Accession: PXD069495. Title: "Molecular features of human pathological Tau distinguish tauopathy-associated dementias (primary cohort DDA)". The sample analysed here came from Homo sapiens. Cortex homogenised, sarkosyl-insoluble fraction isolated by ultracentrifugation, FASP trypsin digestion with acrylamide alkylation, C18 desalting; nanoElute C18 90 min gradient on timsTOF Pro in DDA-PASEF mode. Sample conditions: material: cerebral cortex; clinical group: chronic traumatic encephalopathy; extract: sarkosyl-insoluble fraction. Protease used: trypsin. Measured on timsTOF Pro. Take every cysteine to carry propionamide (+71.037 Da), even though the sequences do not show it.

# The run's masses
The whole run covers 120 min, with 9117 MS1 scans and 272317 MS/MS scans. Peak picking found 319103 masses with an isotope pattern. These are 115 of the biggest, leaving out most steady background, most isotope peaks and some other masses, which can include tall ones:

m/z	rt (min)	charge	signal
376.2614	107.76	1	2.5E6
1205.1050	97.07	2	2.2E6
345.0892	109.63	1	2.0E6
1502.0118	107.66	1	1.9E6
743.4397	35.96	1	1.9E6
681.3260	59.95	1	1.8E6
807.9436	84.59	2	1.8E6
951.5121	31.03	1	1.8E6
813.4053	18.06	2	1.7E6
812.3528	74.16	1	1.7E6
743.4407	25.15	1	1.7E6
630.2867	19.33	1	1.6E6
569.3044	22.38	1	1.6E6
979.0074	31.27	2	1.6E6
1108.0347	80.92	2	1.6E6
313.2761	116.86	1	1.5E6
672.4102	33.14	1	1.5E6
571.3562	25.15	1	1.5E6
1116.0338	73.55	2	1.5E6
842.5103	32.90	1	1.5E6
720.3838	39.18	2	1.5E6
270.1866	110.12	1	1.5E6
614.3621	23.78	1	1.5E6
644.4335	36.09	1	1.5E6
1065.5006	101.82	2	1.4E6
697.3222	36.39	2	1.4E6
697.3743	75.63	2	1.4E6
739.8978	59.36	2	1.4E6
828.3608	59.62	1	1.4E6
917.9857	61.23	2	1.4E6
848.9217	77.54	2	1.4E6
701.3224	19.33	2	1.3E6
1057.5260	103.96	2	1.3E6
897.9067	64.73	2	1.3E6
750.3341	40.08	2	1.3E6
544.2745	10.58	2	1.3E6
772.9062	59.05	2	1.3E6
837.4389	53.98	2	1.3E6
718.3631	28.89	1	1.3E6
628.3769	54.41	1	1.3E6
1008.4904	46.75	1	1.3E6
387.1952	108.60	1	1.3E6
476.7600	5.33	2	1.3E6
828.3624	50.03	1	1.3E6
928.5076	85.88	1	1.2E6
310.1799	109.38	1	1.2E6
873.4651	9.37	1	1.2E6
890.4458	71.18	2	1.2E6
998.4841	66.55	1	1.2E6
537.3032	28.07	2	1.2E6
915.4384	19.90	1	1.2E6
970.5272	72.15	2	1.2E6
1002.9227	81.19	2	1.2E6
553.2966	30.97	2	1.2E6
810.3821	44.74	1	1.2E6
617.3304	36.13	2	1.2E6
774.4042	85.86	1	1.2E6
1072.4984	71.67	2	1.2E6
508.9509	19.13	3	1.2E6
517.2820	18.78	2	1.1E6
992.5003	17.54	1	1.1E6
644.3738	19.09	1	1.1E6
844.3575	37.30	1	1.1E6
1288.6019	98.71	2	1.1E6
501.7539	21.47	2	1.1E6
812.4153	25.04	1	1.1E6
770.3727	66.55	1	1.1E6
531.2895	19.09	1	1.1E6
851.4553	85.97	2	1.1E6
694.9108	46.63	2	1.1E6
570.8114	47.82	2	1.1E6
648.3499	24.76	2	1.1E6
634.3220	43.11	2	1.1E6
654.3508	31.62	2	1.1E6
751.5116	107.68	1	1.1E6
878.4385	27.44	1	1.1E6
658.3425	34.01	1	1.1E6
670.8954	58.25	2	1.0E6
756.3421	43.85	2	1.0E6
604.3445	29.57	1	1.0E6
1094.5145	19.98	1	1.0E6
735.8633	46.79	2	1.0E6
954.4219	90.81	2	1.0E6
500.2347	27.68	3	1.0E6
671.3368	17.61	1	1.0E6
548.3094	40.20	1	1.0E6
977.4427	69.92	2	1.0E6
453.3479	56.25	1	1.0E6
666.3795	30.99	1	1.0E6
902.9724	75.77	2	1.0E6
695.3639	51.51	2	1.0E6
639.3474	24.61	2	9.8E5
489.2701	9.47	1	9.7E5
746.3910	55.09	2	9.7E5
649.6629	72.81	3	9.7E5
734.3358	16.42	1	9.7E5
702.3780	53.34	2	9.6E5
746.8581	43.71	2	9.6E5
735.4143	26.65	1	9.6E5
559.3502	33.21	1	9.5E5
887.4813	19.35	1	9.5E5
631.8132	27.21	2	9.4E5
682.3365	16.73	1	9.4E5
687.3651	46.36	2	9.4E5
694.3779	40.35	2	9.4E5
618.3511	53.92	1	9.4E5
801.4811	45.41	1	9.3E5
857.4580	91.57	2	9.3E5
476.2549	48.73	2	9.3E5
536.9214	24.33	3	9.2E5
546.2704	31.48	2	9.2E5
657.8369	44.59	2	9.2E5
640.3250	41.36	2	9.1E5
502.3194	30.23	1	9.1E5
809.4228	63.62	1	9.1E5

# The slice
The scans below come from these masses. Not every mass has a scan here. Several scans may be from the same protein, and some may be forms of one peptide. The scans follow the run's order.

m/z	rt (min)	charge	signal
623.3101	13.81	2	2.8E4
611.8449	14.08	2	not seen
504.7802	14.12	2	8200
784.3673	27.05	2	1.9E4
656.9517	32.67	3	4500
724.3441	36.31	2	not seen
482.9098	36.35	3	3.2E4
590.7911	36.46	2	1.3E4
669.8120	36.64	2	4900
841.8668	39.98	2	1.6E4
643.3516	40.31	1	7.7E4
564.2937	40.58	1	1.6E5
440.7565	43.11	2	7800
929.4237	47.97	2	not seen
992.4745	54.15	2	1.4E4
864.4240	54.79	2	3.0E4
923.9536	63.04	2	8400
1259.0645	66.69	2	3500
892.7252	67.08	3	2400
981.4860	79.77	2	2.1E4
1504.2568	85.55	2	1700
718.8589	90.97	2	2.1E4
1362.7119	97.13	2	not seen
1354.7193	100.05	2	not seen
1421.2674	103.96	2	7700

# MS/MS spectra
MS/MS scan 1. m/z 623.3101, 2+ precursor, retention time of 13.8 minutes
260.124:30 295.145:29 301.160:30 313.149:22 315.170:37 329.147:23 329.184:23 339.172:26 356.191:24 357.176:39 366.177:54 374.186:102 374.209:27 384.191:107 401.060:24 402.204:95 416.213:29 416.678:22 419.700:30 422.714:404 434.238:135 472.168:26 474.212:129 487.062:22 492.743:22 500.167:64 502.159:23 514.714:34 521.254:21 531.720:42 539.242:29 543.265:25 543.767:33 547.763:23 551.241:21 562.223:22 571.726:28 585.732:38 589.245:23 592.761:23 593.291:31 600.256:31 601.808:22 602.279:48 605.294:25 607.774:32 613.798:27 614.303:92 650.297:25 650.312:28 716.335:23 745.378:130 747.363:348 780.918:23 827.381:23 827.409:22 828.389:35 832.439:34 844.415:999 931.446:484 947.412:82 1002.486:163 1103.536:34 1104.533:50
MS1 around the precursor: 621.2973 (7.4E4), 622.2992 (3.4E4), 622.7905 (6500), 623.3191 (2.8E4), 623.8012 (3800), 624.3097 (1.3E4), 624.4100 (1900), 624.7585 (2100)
Best hit: AATASPPTDGTTR (high)
Identified fragments: 260.124 -> internal-TAS, 315.170 -> b(4), 357.176 -> internal-TASP, 374.186 -> y(7)(2+), 384.191 -> b(5)-H2O, 402.204 -> b(5), 422.714 -> y(8)(2+), 434.238 -> y(4), 492.743 -> y(10)-H2O(2+), 543.265 -> y(11)-H2O(2+), 543.767 -> y(11)-H2O(2+)+i, 614.303 -> parent-H2O(2+), 650.312 -> y(6), 747.363 -> y(7), 827.381 -> y(8)-NH3, 844.415 -> y(8), 931.446 -> y(9), 1002.486 -> y(10), 1103.536 -> y(11)

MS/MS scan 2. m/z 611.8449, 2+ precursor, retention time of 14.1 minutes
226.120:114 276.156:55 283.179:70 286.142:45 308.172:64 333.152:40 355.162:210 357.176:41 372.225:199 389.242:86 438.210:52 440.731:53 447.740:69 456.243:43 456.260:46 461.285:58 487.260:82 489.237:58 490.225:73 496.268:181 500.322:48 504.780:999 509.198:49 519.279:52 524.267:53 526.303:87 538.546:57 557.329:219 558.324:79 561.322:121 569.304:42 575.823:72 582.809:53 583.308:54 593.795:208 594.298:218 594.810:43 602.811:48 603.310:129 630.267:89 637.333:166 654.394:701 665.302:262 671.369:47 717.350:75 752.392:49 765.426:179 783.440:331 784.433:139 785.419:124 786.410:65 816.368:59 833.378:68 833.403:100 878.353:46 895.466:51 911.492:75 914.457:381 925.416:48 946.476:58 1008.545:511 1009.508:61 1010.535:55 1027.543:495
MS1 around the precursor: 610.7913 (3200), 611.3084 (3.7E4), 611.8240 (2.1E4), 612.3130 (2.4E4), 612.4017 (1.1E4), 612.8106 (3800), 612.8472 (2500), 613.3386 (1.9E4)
Best hit: TLPQEPGKPQK (high)
Identified fragments: 226.120 -> internal-PQ, 283.179 -> internal-PGK, 355.162 -> internal-PQE, 372.225 -> y(3), 447.740 -> y(8)-NH3(2+), 496.268 -> y(9)-NH3(2+), 500.322 -> y(4), 504.780 -> y(9)(2+), 561.322 -> y(10)(2+), 637.333 -> internal-PQEPGK, 654.394 -> y(6), 765.426 -> y(7)-H2O, 783.440 -> y(7), 911.492 -> y(8), 1008.545 -> y(9)
Probable co-eluting peptide: GHLENNPALEK [z=2] - 276.156 -> y(2), 308.172 -> b(3), 389.242 -> y(3), 557.329 -> y(5), 665.302 -> b(6), 785.419 -> y(7), 914.457 -> y(8), 946.476 -> b(9), 1027.543 -> y(9)

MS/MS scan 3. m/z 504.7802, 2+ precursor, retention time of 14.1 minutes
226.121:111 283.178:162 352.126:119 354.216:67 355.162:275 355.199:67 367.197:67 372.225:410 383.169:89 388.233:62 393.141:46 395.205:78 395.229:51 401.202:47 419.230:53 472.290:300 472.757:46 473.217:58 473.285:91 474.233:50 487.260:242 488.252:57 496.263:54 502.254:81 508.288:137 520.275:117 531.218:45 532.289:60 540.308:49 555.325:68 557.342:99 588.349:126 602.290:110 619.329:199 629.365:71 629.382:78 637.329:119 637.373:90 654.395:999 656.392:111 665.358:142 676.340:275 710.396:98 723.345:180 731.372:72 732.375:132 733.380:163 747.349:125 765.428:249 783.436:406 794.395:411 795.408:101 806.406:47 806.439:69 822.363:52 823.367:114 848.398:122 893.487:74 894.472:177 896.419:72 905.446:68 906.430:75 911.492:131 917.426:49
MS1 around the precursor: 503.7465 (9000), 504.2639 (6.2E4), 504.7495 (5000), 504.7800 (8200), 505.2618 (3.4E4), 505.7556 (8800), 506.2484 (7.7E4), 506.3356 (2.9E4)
Relative to scan 2, the neutral mass is about 214.13 Da lighter. The peaks in common include that scan's y(3), y(6), y(7) and y(8).
Best hit: PQEPGKPQK (high)
Identified fragments: 226.121 -> b(2), 283.178 -> internal-PGK, 354.216 -> y(3)-H2O, 355.162 -> b(3), 355.199 -> y(3)-NH3, 372.225 -> y(3), 496.263 -> parent-NH3(2+), 508.288 -> internal-PGKPQ, 557.342 -> y(5), 637.329 -> b(6), 637.373 -> y(6)-NH3, 654.395 -> y(6), 765.428 -> y(7)-H2O, 783.436 -> y(7), 893.487 -> y(8)-H2O, 894.472 -> y(8)-NH3, 911.492 -> y(8)

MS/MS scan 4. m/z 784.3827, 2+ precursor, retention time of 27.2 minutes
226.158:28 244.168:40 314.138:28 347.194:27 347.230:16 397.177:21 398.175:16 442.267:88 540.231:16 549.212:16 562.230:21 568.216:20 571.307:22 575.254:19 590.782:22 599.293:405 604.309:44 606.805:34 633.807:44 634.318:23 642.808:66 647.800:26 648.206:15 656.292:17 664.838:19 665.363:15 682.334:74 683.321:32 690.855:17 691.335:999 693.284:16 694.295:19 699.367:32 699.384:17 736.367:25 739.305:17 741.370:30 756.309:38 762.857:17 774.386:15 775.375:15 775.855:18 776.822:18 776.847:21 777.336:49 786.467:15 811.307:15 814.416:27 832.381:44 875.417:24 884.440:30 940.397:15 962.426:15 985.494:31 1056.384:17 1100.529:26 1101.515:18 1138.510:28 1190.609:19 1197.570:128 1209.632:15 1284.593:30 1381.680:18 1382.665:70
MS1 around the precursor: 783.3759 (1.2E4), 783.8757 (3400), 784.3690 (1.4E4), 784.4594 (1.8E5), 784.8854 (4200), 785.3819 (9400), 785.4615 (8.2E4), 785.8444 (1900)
Best hit: SVPSPDTANQEPTPK (high)
Identified fragments: 244.168 -> y(2), 442.267 -> y(4), 571.307 -> y(5), 590.782 -> y(11)-NH3(2+), 599.293 -> y(11)(2+), 633.807 -> y(12)-H2O(2+), 642.808 -> y(12)(2+), 682.334 -> y(6)-NH3, 691.335 -> y(13)(2+), 699.367 -> y(6), 775.375 -> parent-H2O(2+), 884.440 -> y(8), 985.494 -> y(9), 1100.529 -> y(10), 1197.570 -> y(11), 1284.593 -> y(12), 1381.680 -> y(13)

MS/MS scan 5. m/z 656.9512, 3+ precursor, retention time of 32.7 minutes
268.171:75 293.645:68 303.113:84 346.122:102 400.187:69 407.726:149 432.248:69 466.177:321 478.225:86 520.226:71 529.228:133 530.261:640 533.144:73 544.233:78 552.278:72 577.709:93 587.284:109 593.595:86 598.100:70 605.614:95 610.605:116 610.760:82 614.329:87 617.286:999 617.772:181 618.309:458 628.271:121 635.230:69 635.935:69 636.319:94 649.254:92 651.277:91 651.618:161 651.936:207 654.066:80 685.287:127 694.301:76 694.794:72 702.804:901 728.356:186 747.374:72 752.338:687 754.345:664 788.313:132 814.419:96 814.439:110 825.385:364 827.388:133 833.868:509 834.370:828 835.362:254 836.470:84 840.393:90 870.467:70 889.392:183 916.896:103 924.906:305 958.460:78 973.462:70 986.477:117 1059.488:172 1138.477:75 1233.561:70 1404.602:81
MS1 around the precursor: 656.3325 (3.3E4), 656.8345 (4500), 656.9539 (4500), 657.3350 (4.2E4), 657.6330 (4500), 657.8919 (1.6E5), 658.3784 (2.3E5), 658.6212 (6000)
Best hit: CQYVGNCSFAHSPEER (high)
Identified fragments: 303.113 -> b(2), 466.177 -> b(3), 530.261 -> y(4), 617.286 -> y(5), 651.277 -> parent-NH3(3+), 702.804 -> y(12)(2+), 752.338 -> y(13)(2+), 754.345 -> y(6), 825.385 -> y(7), 833.868 -> y(14)(2+), 834.370 -> y(14)(2+)+i, 889.392 -> y(15)-NH3(2+), 1059.488 -> y(9), 1404.602 -> y(12)

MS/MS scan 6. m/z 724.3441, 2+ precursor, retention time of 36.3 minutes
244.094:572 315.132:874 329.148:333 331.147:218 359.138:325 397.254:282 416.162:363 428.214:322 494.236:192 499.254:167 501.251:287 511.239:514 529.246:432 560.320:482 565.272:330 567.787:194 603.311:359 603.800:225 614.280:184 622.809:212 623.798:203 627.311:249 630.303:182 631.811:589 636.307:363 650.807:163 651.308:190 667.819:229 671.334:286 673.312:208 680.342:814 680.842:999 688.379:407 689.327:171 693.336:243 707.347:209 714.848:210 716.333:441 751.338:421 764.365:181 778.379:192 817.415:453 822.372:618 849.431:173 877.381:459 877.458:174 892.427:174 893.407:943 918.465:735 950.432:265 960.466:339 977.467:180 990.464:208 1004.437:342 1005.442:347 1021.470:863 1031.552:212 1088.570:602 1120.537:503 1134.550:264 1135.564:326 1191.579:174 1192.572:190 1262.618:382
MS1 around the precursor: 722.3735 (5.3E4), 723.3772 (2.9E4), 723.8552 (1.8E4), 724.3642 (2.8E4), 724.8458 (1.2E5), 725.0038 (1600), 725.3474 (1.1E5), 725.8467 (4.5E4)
Best hit: SPCGLTEQYLHK picked at isotope +1 (fairly high)
Identified fragments: 331.147 -> a(3), 359.138 -> b(3), 397.254 -> y(3), 416.162 -> b(4), 501.251 -> a(5), 511.239 -> b(5)-H2O, 529.246 -> b(5), 560.320 -> y(4), 622.809 -> y(10)-H2O(2+), 630.303 -> b(6), 631.811 -> y(10)(2+), 650.807 -> b(11)(2+), 651.308 -> b(11)(2+)+i, 671.334 -> y(11)-H2O(2+), 680.342 -> y(11)(2+), 680.842 -> y(11)(2+)+i, 688.379 -> y(5), 714.848 -> parent-H2O(2+), 817.415 -> y(6), 918.465 -> y(7), 1031.552 -> y(8), 1088.570 -> y(9), 1262.618 -> y(10)

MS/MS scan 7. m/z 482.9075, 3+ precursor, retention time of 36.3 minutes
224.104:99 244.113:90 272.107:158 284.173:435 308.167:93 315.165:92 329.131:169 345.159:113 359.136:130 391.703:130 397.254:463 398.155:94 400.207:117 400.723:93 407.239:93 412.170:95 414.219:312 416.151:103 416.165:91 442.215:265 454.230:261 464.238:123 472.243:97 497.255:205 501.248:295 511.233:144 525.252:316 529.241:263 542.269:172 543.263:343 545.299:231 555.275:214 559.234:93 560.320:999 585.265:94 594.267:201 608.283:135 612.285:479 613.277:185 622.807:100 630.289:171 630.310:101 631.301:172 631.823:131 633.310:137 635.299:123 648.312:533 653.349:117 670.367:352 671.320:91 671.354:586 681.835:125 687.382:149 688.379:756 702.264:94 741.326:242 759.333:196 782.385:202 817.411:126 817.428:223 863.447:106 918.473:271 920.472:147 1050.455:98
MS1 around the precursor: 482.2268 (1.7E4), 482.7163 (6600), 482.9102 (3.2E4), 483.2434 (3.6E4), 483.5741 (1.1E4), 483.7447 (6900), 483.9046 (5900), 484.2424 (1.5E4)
Best hit: SPCGLTEQYLHK (high)
Identified fragments: 244.113 -> internal-PC-CO, 272.107 -> internal-PC, 284.173 -> y(2), 329.131 -> internal-PCG, 345.159 -> internal-CGL, 359.136 -> b(3), 397.254 -> y(3), 398.155 -> b(4)-H2O, 400.207 -> y(6)-H2O(2+), 416.165 -> b(4), 442.215 -> internal-PCGL, 472.243 -> internal-LTEQ, 501.248 -> a(5), 511.233 -> b(5)-H2O, 529.241 -> b(5), 542.269 -> internal-QYLH, 543.263 -> internal-PCGLT, 560.320 -> y(4), 612.285 -> b(6)-H2O, 622.807 -> y(10)-H2O(2+), 630.289 -> b(6), 631.823 -> y(10)(2+), 671.354 -> y(5)-NH3, 688.379 -> y(5), 741.326 -> b(7)-H2O, 759.333 -> b(7), 817.428 -> y(6), 918.473 -> y(7), 1050.455 -> b(9)

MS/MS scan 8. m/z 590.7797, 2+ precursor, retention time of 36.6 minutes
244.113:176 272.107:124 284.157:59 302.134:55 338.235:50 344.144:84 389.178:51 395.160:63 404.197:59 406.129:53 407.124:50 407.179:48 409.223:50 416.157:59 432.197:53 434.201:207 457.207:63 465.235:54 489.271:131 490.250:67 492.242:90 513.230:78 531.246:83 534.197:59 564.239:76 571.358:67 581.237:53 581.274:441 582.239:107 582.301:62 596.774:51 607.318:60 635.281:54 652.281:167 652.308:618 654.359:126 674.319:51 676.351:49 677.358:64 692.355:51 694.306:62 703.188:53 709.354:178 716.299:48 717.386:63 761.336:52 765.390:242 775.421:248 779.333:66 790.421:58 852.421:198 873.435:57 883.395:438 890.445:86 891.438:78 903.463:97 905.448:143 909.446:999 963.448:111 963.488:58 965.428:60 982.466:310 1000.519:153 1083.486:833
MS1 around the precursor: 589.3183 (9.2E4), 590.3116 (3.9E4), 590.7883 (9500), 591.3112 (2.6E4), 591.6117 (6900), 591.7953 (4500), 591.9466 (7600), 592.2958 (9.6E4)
Best hit: PCGSLAFSGDR (high)
Identified fragments: 244.113 -> a(2), 272.107 -> b(2), 416.157 -> b(4), 434.201 -> y(4), 564.239 -> y(5)-NH3, 581.274 -> y(5), 635.281 -> y(6)-NH3, 652.308 -> y(6), 765.390 -> y(7), 852.421 -> y(8), 891.438 -> y(9)-H2O, 909.446 -> y(9), 1083.486 -> y(10)

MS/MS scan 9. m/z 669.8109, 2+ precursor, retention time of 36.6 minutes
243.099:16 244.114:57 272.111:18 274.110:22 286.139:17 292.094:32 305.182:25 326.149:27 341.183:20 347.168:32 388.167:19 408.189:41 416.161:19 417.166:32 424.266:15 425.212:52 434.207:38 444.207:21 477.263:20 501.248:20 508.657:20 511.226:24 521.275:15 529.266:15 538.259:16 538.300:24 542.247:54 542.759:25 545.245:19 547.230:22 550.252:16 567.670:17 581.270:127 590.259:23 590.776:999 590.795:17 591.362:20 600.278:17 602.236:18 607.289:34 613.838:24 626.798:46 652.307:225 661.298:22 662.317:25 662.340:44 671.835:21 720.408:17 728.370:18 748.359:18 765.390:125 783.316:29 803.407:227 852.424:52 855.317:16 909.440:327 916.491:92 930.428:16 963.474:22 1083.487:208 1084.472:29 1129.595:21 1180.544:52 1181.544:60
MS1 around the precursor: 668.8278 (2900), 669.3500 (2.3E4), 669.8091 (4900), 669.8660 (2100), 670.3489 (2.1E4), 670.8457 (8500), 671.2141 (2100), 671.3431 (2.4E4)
Compared with scan 8, this peptide measures about 158.06 Da heavier. Shared peaks include scan 8's y(5), y(6), y(7), y(8), y(9) and y(10).
Best hit: SAPCGSLAFSGDR (high)
Identified fragments: 347.168 -> y(3), 416.161 -> internal-PCGS, 542.247 -> y(10)(2+), 581.270 -> y(5), 590.776 -> y(11)(2+), 652.307 -> y(6), 661.298 -> parent-NH3(2+), 748.359 -> y(7)-NH3, 765.390 -> y(7), 852.424 -> y(8), 909.440 -> y(9), 1083.487 -> y(10), 1180.544 -> y(11), 1181.544 -> y(11)+i

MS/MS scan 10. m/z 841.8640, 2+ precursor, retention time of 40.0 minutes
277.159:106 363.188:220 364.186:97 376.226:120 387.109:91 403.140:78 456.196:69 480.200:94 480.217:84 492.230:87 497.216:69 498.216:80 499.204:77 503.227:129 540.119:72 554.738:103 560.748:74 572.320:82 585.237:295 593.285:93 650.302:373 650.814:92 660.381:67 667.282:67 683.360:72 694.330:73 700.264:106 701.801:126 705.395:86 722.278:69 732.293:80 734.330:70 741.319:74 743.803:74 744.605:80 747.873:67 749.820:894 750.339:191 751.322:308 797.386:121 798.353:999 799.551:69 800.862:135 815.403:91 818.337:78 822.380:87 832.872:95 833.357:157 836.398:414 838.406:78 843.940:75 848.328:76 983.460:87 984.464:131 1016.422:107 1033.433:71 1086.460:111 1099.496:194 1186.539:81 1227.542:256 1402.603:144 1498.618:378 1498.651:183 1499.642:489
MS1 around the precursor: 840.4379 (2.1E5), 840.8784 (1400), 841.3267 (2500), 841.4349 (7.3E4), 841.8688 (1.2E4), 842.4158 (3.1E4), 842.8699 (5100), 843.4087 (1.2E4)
Best hit: SPPCEDFSVTGESEK (high)
Identified fragments: 363.188 -> y(3), 456.196 -> b(4), 492.230 -> y(4), 585.237 -> b(5), 650.302 -> y(6), 700.264 -> b(6), 741.319 -> y(13)-NH3(2+), 749.820 -> y(13)(2+), 798.353 -> y(14)(2+), 832.872 -> parent-H2O(2+), 833.357 -> parent-NH3(2+), 836.398 -> y(8), 983.460 -> y(9), 1033.433 -> b(9), 1227.542 -> y(11), 1498.651 -> y(13)

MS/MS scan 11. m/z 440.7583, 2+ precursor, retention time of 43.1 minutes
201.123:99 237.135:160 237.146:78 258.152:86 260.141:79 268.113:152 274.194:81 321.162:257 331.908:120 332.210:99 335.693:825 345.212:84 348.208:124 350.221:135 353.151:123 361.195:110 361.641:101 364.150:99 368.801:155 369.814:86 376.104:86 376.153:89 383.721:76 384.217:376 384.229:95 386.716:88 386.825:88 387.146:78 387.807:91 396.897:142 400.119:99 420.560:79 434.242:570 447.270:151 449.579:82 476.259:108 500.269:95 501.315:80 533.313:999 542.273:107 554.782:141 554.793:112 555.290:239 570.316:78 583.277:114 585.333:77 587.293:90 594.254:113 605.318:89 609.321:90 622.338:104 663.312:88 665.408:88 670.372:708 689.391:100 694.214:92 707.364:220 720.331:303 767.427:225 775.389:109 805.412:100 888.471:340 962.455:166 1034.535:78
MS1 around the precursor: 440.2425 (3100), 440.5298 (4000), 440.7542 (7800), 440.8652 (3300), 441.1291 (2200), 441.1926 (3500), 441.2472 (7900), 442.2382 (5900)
Best hit: LPHVLCK (high)
Identified fragments: 237.135 -> internal-HV, 321.162 -> y(2), 335.693 -> y(5)(2+), 348.208 -> b(3), 350.221 -> internal-HVL, 384.217 -> y(6)(2+), 434.242 -> y(3), 447.270 -> b(4), 533.313 -> y(4), 670.372 -> y(5), 767.427 -> y(6)

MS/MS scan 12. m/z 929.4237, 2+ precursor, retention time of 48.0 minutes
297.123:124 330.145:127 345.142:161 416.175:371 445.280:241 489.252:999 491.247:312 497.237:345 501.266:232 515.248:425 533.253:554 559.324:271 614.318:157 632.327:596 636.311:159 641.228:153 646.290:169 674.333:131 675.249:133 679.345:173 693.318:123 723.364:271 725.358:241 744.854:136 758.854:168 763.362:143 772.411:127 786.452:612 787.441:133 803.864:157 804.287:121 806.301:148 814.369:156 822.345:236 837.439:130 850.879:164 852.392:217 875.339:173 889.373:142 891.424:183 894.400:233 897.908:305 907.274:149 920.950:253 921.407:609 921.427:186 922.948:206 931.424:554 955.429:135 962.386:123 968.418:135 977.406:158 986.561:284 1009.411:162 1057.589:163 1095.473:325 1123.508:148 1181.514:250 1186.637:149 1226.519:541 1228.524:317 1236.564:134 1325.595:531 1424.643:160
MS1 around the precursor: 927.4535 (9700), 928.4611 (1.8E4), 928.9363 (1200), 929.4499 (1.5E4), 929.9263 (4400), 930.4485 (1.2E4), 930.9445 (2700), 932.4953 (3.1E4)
Best hit: ASSSTVVMQDESFPACK (high)
Identified fragments: 416.175 -> b(5)-H2O, 489.252 -> y(4), 515.248 -> b(6)-H2O, 533.253 -> b(6), 614.318 -> b(7)-H2O, 632.327 -> b(7), 636.311 -> y(5), 723.364 -> y(6), 763.362 -> b(8), 852.392 -> y(7), 891.424 -> b(9), 1095.473 -> y(9), 1226.519 -> y(10), 1325.595 -> y(11), 1424.643 -> y(12)

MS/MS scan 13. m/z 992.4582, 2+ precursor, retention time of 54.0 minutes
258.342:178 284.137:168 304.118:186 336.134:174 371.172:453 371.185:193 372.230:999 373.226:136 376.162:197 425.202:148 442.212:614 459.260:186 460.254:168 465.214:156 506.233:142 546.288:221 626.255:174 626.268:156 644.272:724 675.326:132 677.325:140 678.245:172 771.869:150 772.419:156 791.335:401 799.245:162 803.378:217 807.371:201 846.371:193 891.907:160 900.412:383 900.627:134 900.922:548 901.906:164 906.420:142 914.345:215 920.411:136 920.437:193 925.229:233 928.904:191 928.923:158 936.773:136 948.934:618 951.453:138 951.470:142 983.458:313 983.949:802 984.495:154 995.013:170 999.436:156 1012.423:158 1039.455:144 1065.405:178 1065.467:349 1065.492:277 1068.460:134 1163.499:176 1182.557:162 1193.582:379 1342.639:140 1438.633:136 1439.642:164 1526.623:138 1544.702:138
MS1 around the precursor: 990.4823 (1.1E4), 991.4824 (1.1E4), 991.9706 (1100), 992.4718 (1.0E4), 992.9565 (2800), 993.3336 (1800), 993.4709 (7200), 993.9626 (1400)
Best hit: SPWASDFKDFQESSPQK (high)
Identified fragments: 284.137 -> internal-PW, 371.172 -> b(3), 372.230 -> y(3), 442.212 -> b(4), 459.260 -> y(4), 546.288 -> y(5), 626.255 -> b(6)-H2O, 644.272 -> b(6), 675.326 -> y(6), 771.869 -> y(13)(2+), 791.335 -> b(7), 803.378 -> y(7), 807.371 -> y(14)(2+), 846.371 -> b(15)-H2O(2+), 891.907 -> y(15)-NH3(2+), 900.412 -> y(15)(2+), 948.934 -> y(16)(2+), 983.458 -> parent-H2O(2+), 983.949 -> parent-NH3(2+), 1065.492 -> y(9), 1163.499 -> b(10)-H2O, 1193.582 -> y(10), 1438.633 -> b(12), 1439.642 -> b(12)+i

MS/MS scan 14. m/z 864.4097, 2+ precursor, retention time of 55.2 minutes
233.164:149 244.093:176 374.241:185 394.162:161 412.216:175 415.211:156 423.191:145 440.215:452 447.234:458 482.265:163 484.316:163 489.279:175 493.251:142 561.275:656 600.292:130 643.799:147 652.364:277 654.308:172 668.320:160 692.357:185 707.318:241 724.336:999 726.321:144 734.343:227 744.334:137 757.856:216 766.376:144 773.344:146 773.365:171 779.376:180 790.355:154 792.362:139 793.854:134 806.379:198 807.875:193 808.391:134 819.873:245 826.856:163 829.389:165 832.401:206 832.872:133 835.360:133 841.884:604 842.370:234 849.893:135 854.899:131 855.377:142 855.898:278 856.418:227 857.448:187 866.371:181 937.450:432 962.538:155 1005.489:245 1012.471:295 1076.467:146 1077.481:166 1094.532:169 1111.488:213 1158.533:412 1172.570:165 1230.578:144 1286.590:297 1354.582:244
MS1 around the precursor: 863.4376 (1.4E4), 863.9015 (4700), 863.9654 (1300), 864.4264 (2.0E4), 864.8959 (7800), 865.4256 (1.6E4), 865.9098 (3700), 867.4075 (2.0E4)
Best hit: FILDQCNVYNSGQR (high)
Identified fragments: 233.164 -> a(2), 374.241 -> b(3), 447.234 -> y(4), 489.279 -> b(4), 561.275 -> y(5), 600.292 -> b(5)-NH3, 707.318 -> y(6)-NH3, 724.336 -> y(6), 734.343 -> y(12)(2+), 773.365 -> b(6)-H2O, 806.379 -> y(7)-NH3, 855.898 -> parent-NH3(2+), 937.450 -> y(8), 1111.488 -> y(9), 1354.582 -> y(11)

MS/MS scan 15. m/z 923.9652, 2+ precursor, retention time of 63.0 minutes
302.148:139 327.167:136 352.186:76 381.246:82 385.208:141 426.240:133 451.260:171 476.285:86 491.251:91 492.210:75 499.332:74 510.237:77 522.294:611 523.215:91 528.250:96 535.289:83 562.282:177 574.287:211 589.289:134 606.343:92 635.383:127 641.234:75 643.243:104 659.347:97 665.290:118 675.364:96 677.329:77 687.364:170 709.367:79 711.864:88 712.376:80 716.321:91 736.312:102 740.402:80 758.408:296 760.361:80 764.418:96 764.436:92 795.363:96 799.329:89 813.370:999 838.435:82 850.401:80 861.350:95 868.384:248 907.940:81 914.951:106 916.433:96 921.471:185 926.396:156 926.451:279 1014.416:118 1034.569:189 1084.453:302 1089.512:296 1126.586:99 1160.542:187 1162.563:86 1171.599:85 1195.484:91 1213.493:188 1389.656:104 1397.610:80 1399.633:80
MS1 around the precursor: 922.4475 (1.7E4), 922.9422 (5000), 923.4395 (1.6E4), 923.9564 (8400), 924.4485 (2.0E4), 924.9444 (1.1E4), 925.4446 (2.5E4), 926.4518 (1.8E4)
Best hit: PVYVDLAYIPNHCSGK (fairly high)
Identified fragments: 491.251 -> internal-YVDL, 574.287 -> b(5), 687.364 -> b(6), 716.321 -> y(6), 740.402 -> b(7)-H2O, 758.408 -> b(7), 795.363 -> y(7)-H2O, 813.370 -> y(7), 914.951 -> parent-H2O(2+), 921.471 -> b(8), 926.451 -> y(8), 1034.569 -> b(9), 1089.512 -> y(9), 1160.542 -> y(10)

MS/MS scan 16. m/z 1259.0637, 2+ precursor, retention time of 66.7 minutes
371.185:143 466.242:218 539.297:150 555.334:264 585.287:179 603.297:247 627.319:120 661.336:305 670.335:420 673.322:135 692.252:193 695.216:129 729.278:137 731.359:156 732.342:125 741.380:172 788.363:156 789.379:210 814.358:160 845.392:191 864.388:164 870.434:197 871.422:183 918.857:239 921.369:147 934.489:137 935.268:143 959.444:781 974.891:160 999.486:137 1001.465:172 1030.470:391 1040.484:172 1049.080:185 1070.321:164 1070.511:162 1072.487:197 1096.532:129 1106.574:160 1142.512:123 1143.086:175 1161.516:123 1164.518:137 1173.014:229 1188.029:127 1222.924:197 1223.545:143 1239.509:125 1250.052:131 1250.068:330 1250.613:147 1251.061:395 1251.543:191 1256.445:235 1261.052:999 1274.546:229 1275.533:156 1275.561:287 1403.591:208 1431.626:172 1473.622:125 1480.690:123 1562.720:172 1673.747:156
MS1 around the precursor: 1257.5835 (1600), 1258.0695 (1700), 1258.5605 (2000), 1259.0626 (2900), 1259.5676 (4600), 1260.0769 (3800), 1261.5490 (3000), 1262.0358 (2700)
Best hit: LQEALDAEMLEDEAGGGGAGPGGACK (fairly high)
Identified fragments: 603.297 -> y(6), 670.335 -> b(6), 731.359 -> y(8), 741.380 -> b(7), 788.363 -> y(9), 845.392 -> y(10), 870.434 -> b(8), 959.444 -> y(12), 1001.465 -> b(9), 1030.470 -> y(13), 1096.532 -> b(10)-H2O, 1250.068 -> parent-H2O(2+), 1274.546 -> y(15), 1403.591 -> y(16)

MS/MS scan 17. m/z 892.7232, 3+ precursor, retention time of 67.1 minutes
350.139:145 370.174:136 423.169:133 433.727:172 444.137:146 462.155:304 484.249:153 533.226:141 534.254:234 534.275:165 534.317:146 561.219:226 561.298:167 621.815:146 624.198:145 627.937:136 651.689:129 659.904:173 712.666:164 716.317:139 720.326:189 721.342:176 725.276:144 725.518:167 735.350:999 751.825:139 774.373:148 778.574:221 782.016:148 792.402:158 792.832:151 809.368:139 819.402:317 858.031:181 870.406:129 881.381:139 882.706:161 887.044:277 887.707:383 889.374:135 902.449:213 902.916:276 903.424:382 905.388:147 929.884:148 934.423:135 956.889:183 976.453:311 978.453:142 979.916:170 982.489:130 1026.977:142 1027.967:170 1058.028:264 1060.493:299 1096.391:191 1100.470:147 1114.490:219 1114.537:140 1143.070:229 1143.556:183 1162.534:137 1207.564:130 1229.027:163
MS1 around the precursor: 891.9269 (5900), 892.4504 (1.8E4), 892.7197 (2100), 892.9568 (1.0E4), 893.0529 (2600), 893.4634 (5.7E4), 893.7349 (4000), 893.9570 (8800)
Best hit: YGDNCTFAYHQEEIDVWTEER (fairly high)
Identified fragments: 534.254 -> y(4), 624.198 -> b(5), 720.326 -> y(5), 819.402 -> y(6), 887.044 -> parent-NH3(3+), 902.916 -> y(14)(2+), 903.424 -> y(14)(2+)+i, 934.423 -> y(7), 976.453 -> y(15)(2+), 1026.977 -> y(16)(2+)

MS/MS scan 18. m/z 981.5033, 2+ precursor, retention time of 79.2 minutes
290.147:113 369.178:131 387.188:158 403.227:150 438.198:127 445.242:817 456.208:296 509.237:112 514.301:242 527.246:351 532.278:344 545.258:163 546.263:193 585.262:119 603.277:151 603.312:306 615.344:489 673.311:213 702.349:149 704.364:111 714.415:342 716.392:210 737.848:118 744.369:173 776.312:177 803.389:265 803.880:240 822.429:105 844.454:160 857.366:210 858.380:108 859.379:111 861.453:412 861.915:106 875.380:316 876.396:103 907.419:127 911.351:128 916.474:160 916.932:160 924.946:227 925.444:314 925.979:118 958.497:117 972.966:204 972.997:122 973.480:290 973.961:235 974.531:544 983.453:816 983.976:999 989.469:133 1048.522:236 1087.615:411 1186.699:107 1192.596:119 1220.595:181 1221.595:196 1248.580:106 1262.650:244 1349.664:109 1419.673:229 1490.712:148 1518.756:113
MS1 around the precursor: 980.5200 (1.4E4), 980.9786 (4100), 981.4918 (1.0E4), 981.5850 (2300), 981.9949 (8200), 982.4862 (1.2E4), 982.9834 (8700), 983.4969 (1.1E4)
Best hit: TIEECEVILM[Oxidation]VGLPGSGK (fairly high)
Identified fragments: 445.242 -> y(5), 615.344 -> y(7), 714.415 -> y(8), 776.312 -> b(6), 857.366 -> b(7)-H2O, 861.453 -> y(9), 875.380 -> b(7), 972.997 -> parent-NH3(2+), 974.531 -> y(10), 1087.615 -> y(11), 1186.699 -> y(12), 1220.595 -> a(10), 1221.595 -> a(10)+i, 1248.580 -> b(10)

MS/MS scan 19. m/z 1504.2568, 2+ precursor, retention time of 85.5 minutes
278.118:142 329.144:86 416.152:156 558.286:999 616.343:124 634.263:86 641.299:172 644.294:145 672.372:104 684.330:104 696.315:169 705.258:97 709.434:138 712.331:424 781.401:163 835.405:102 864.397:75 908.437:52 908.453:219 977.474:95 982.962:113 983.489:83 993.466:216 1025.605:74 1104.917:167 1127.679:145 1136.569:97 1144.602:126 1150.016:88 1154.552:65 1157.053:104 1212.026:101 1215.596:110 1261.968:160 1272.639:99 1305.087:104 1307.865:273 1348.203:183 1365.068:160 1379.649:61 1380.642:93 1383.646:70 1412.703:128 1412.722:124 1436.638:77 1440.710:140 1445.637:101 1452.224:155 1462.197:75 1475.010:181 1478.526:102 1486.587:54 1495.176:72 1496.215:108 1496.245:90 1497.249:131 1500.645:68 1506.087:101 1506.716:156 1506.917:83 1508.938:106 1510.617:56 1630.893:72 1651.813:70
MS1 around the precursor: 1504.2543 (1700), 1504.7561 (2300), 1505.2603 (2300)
Best hit: SPQAQEAPVNIDEGLTGCTIQLLPAQDK (fairly high)
Identified fragments: 558.286 -> y(5), 641.299 -> b(6), 712.331 -> b(7), 908.453 -> b(9), 1025.605 -> y(9), 1348.203 -> y(25)(2+), 1379.649 -> b(13), 1380.642 -> b(13)+i, 1436.638 -> b(14), 1452.224 -> y(27)-NH3(2+)

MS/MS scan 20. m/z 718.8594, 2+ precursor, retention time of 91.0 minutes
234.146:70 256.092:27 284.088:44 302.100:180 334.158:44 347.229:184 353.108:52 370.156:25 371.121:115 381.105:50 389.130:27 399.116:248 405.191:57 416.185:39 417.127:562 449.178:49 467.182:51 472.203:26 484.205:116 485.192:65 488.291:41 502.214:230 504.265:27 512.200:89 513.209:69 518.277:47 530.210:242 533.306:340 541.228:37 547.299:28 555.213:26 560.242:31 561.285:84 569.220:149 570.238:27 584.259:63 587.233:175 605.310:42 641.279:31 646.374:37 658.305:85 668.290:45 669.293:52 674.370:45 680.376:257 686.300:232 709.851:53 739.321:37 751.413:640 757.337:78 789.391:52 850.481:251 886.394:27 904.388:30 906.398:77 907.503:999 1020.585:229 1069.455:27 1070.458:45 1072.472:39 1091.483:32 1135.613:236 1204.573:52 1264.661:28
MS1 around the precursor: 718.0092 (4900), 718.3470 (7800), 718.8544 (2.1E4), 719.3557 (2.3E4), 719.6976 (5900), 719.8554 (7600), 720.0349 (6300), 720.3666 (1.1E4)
Best hit: N[Deamidated]GEDLGVAFWISK (high)
Identified fragments: 234.146 -> y(2), 284.088 -> b(3)-H2O, 302.100 -> b(3), 334.158 -> internal-FW, 347.229 -> y(3), 389.130 -> a(4), 399.116 -> b(4)-H2O, 405.191 -> internal-AFW, 417.127 -> b(4), 502.214 -> a(5), 504.265 -> internal-VAFW, 512.200 -> b(5)-H2O, 518.277 -> internal-AFWI, 530.210 -> b(5), 533.306 -> y(4), 569.220 -> b(6)-H2O, 587.233 -> b(6), 658.305 -> a(7), 668.290 -> b(7)-H2O, 680.376 -> y(5), 686.300 -> b(7), 709.851 -> parent-H2O(2+), 739.321 -> b(8)-H2O, 751.413 -> y(6), 757.337 -> b(8), 850.481 -> y(7), 886.394 -> b(9)-H2O, 907.503 -> y(8), 1020.585 -> y(9), 1072.472 -> b(10)-H2O, 1135.613 -> y(10), 1264.661 -> y(11)

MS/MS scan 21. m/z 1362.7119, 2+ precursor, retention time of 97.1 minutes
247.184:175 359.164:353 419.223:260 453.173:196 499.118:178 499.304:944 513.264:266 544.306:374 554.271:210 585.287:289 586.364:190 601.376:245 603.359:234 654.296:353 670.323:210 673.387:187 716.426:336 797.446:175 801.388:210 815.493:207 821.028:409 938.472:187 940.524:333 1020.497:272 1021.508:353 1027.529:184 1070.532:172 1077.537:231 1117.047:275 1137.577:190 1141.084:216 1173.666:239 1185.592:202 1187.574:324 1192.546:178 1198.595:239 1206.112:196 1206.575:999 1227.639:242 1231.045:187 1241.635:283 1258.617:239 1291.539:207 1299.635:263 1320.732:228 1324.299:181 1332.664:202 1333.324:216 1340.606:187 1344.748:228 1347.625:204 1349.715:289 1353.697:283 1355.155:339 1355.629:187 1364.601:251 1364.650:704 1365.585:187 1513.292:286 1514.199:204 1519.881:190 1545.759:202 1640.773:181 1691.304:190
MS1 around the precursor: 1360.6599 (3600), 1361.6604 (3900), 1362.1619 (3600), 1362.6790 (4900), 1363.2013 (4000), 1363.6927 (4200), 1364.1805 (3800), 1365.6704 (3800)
Best hit: AIVFEIM[Oxidation]EAGEPTGPILGAEALPGGLR (low)
Identified fragments: 499.304 -> y(5), 673.387 -> b(6), 940.524 -> y(10), 1020.497 -> b(9), 1077.537 -> b(10), 1206.575 -> b(11), 1353.697 -> parent-H2O(2+)

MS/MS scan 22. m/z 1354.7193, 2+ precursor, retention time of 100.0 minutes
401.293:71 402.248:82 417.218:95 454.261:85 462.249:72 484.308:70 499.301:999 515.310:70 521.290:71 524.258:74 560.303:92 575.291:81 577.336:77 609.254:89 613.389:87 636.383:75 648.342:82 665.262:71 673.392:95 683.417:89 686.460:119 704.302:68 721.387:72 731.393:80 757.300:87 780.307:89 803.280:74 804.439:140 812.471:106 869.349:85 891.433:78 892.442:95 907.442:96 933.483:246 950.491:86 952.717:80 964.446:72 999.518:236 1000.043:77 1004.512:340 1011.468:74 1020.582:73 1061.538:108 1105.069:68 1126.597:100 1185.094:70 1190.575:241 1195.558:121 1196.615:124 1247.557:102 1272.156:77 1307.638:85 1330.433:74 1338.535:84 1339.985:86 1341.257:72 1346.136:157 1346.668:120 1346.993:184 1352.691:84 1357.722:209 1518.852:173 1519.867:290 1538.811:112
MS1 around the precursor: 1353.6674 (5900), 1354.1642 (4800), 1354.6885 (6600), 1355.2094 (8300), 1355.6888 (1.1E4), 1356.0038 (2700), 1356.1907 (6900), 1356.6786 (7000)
Best hit: AIVFEIMEAGEPTGPILGAEALPGGLR (fairly high)
Identified fragments: 402.248 -> y(4), 499.301 -> y(5), 560.303 -> b(5), 673.392 -> b(6), 683.417 -> y(7), 804.439 -> b(7), 812.471 -> y(8), 933.483 -> b(8), 1004.512 -> b(9), 1061.538 -> b(10), 1190.575 -> b(11), 1518.852 -> y(16), 1519.867 -> y(16)+i

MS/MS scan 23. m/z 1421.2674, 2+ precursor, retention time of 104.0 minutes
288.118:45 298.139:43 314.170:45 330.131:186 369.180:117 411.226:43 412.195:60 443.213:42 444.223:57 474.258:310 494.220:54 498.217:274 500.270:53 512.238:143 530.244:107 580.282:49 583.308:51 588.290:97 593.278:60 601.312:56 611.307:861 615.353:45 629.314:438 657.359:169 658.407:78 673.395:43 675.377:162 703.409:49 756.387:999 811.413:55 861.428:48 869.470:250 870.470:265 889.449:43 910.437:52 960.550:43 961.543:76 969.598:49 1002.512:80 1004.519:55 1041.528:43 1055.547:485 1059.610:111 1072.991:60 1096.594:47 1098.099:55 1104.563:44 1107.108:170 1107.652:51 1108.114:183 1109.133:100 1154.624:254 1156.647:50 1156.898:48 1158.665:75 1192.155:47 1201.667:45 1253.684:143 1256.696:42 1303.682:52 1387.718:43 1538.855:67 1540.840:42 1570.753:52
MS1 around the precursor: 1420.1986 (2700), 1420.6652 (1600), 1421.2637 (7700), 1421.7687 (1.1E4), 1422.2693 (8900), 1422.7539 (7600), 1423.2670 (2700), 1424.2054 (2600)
Best hit: EAEISVPYLTSITALVVWLPANPTEK (high)
Identified fragments: 314.170 -> internal-AEI, 330.131 -> b(3), 443.213 -> b(4), 474.258 -> y(4), 512.238 -> b(5)-H2O, 530.244 -> b(5), 588.290 -> y(5), 611.307 -> b(6)-H2O, 629.314 -> b(6), 756.387 -> y(7), 869.470 -> y(8), 870.470 -> y(8)+i, 1002.512 -> b(9), 1055.547 -> y(9), 1098.099 -> y(20)-H2O(2+), 1107.108 -> y(20)(2+), 1154.624 -> y(10), 1156.647 -> y(21)(2+), 1253.684 -> y(11), 1256.696 -> y(23)(2+), 1303.682 -> b(12), 1538.855 -> y(14)

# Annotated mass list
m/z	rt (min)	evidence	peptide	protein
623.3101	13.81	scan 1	AATASPPTDGTTR	MAP1A
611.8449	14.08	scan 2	TLPQEPGKPQK	MAP1A
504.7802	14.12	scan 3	PQEPGKPQK	MAP1A
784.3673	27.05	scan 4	SVPSPDTANQEPTPK	MAP1A
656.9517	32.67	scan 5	CQYVGNCSFAHSPEER	ZC3H7B (or a close relative)
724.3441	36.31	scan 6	SPCGLTEQYLHK picked at isotope +1	MAP1A
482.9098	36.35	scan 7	SPCGLTEQYLHK	MAP1A
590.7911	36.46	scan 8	PCGSLAFSGDR	MAP1A
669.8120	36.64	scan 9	SAPCGSLAFSGDR	MAP1A
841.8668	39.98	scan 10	SPPCEDFSVTGESEK	MAP1A
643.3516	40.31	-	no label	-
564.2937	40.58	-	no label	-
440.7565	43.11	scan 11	LPHVLCK	HNRNPUL2
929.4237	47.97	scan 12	ASSSTVVMQDESFPACK	MAP1A (or a close relative)
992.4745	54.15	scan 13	SPWASDFKDFQESSPQK	MAP1A
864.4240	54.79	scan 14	FILDQCNVYNSGQR	HNRNPUL2
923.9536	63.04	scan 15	PVYVDLAYIPNHCSGK	MAP1A
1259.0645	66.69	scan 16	LQEALDAEMLEDEAGGGGAGPGGACK	HNRNPUL2
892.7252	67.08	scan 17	YGDNCTFAYHQEEIDVWTEER	ZC3H7B
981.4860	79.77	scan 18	TIEECEVILM[Oxidation]VGLPGSGK	HNRNPUL2
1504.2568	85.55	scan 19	SPQAQEAPVNIDEGLTGCTIQLLPAQDK	MAP1A
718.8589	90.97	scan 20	N[Deamidated]GEDLGVAFWISK	HNRNPUL2
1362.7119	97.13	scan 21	AIVFEIM[Oxidation]EAGEPTGPILGAEALPGGLR (uncertain)	MAP1A, if the peptide is right
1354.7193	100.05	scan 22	AIVFEIMEAGEPTGPILGAEALPGGLR	MAP1A
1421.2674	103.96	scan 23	EAEISVPYLTSITALVVWLPANPTEK	MAP1A

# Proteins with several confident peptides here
- Scans 1, 2, 3, 4, 6, 7, 8, 9, 10, 12, 13, 15, 19, 22 and 23: 14 peptides of Microtubule-associated protein 1A (MAP1A, P78559). These scans cover residues 236-261, 909-923, 1069-1134, 1157-1183, 1260-1272, 1749-1765, 2188-2200, 2690-2705 and 2784-2800 of its 2803 residues. 1 of the peptides could also come from a close relative. Scan 21 may belong here too.
- Scans 5 and 17: 2 peptides of Zinc finger CCCH domain-containing protein 7B (ZC3H7B, Q9UGR2). These scans cover residues 496-516 and 769-784 of its 977 residues. 1 of the peptides could also come from a close relative.
- Scans 11, 14, 16, 18 and 20: 5 peptides of Heterogeneous nuclear ribonucleoprotein U-like protein 2 (HNRNPUL2, Q1KMD3). These scans cover residues 33-58, 379-391, 400-406, 448-465 and 533-546 of its 747 residues.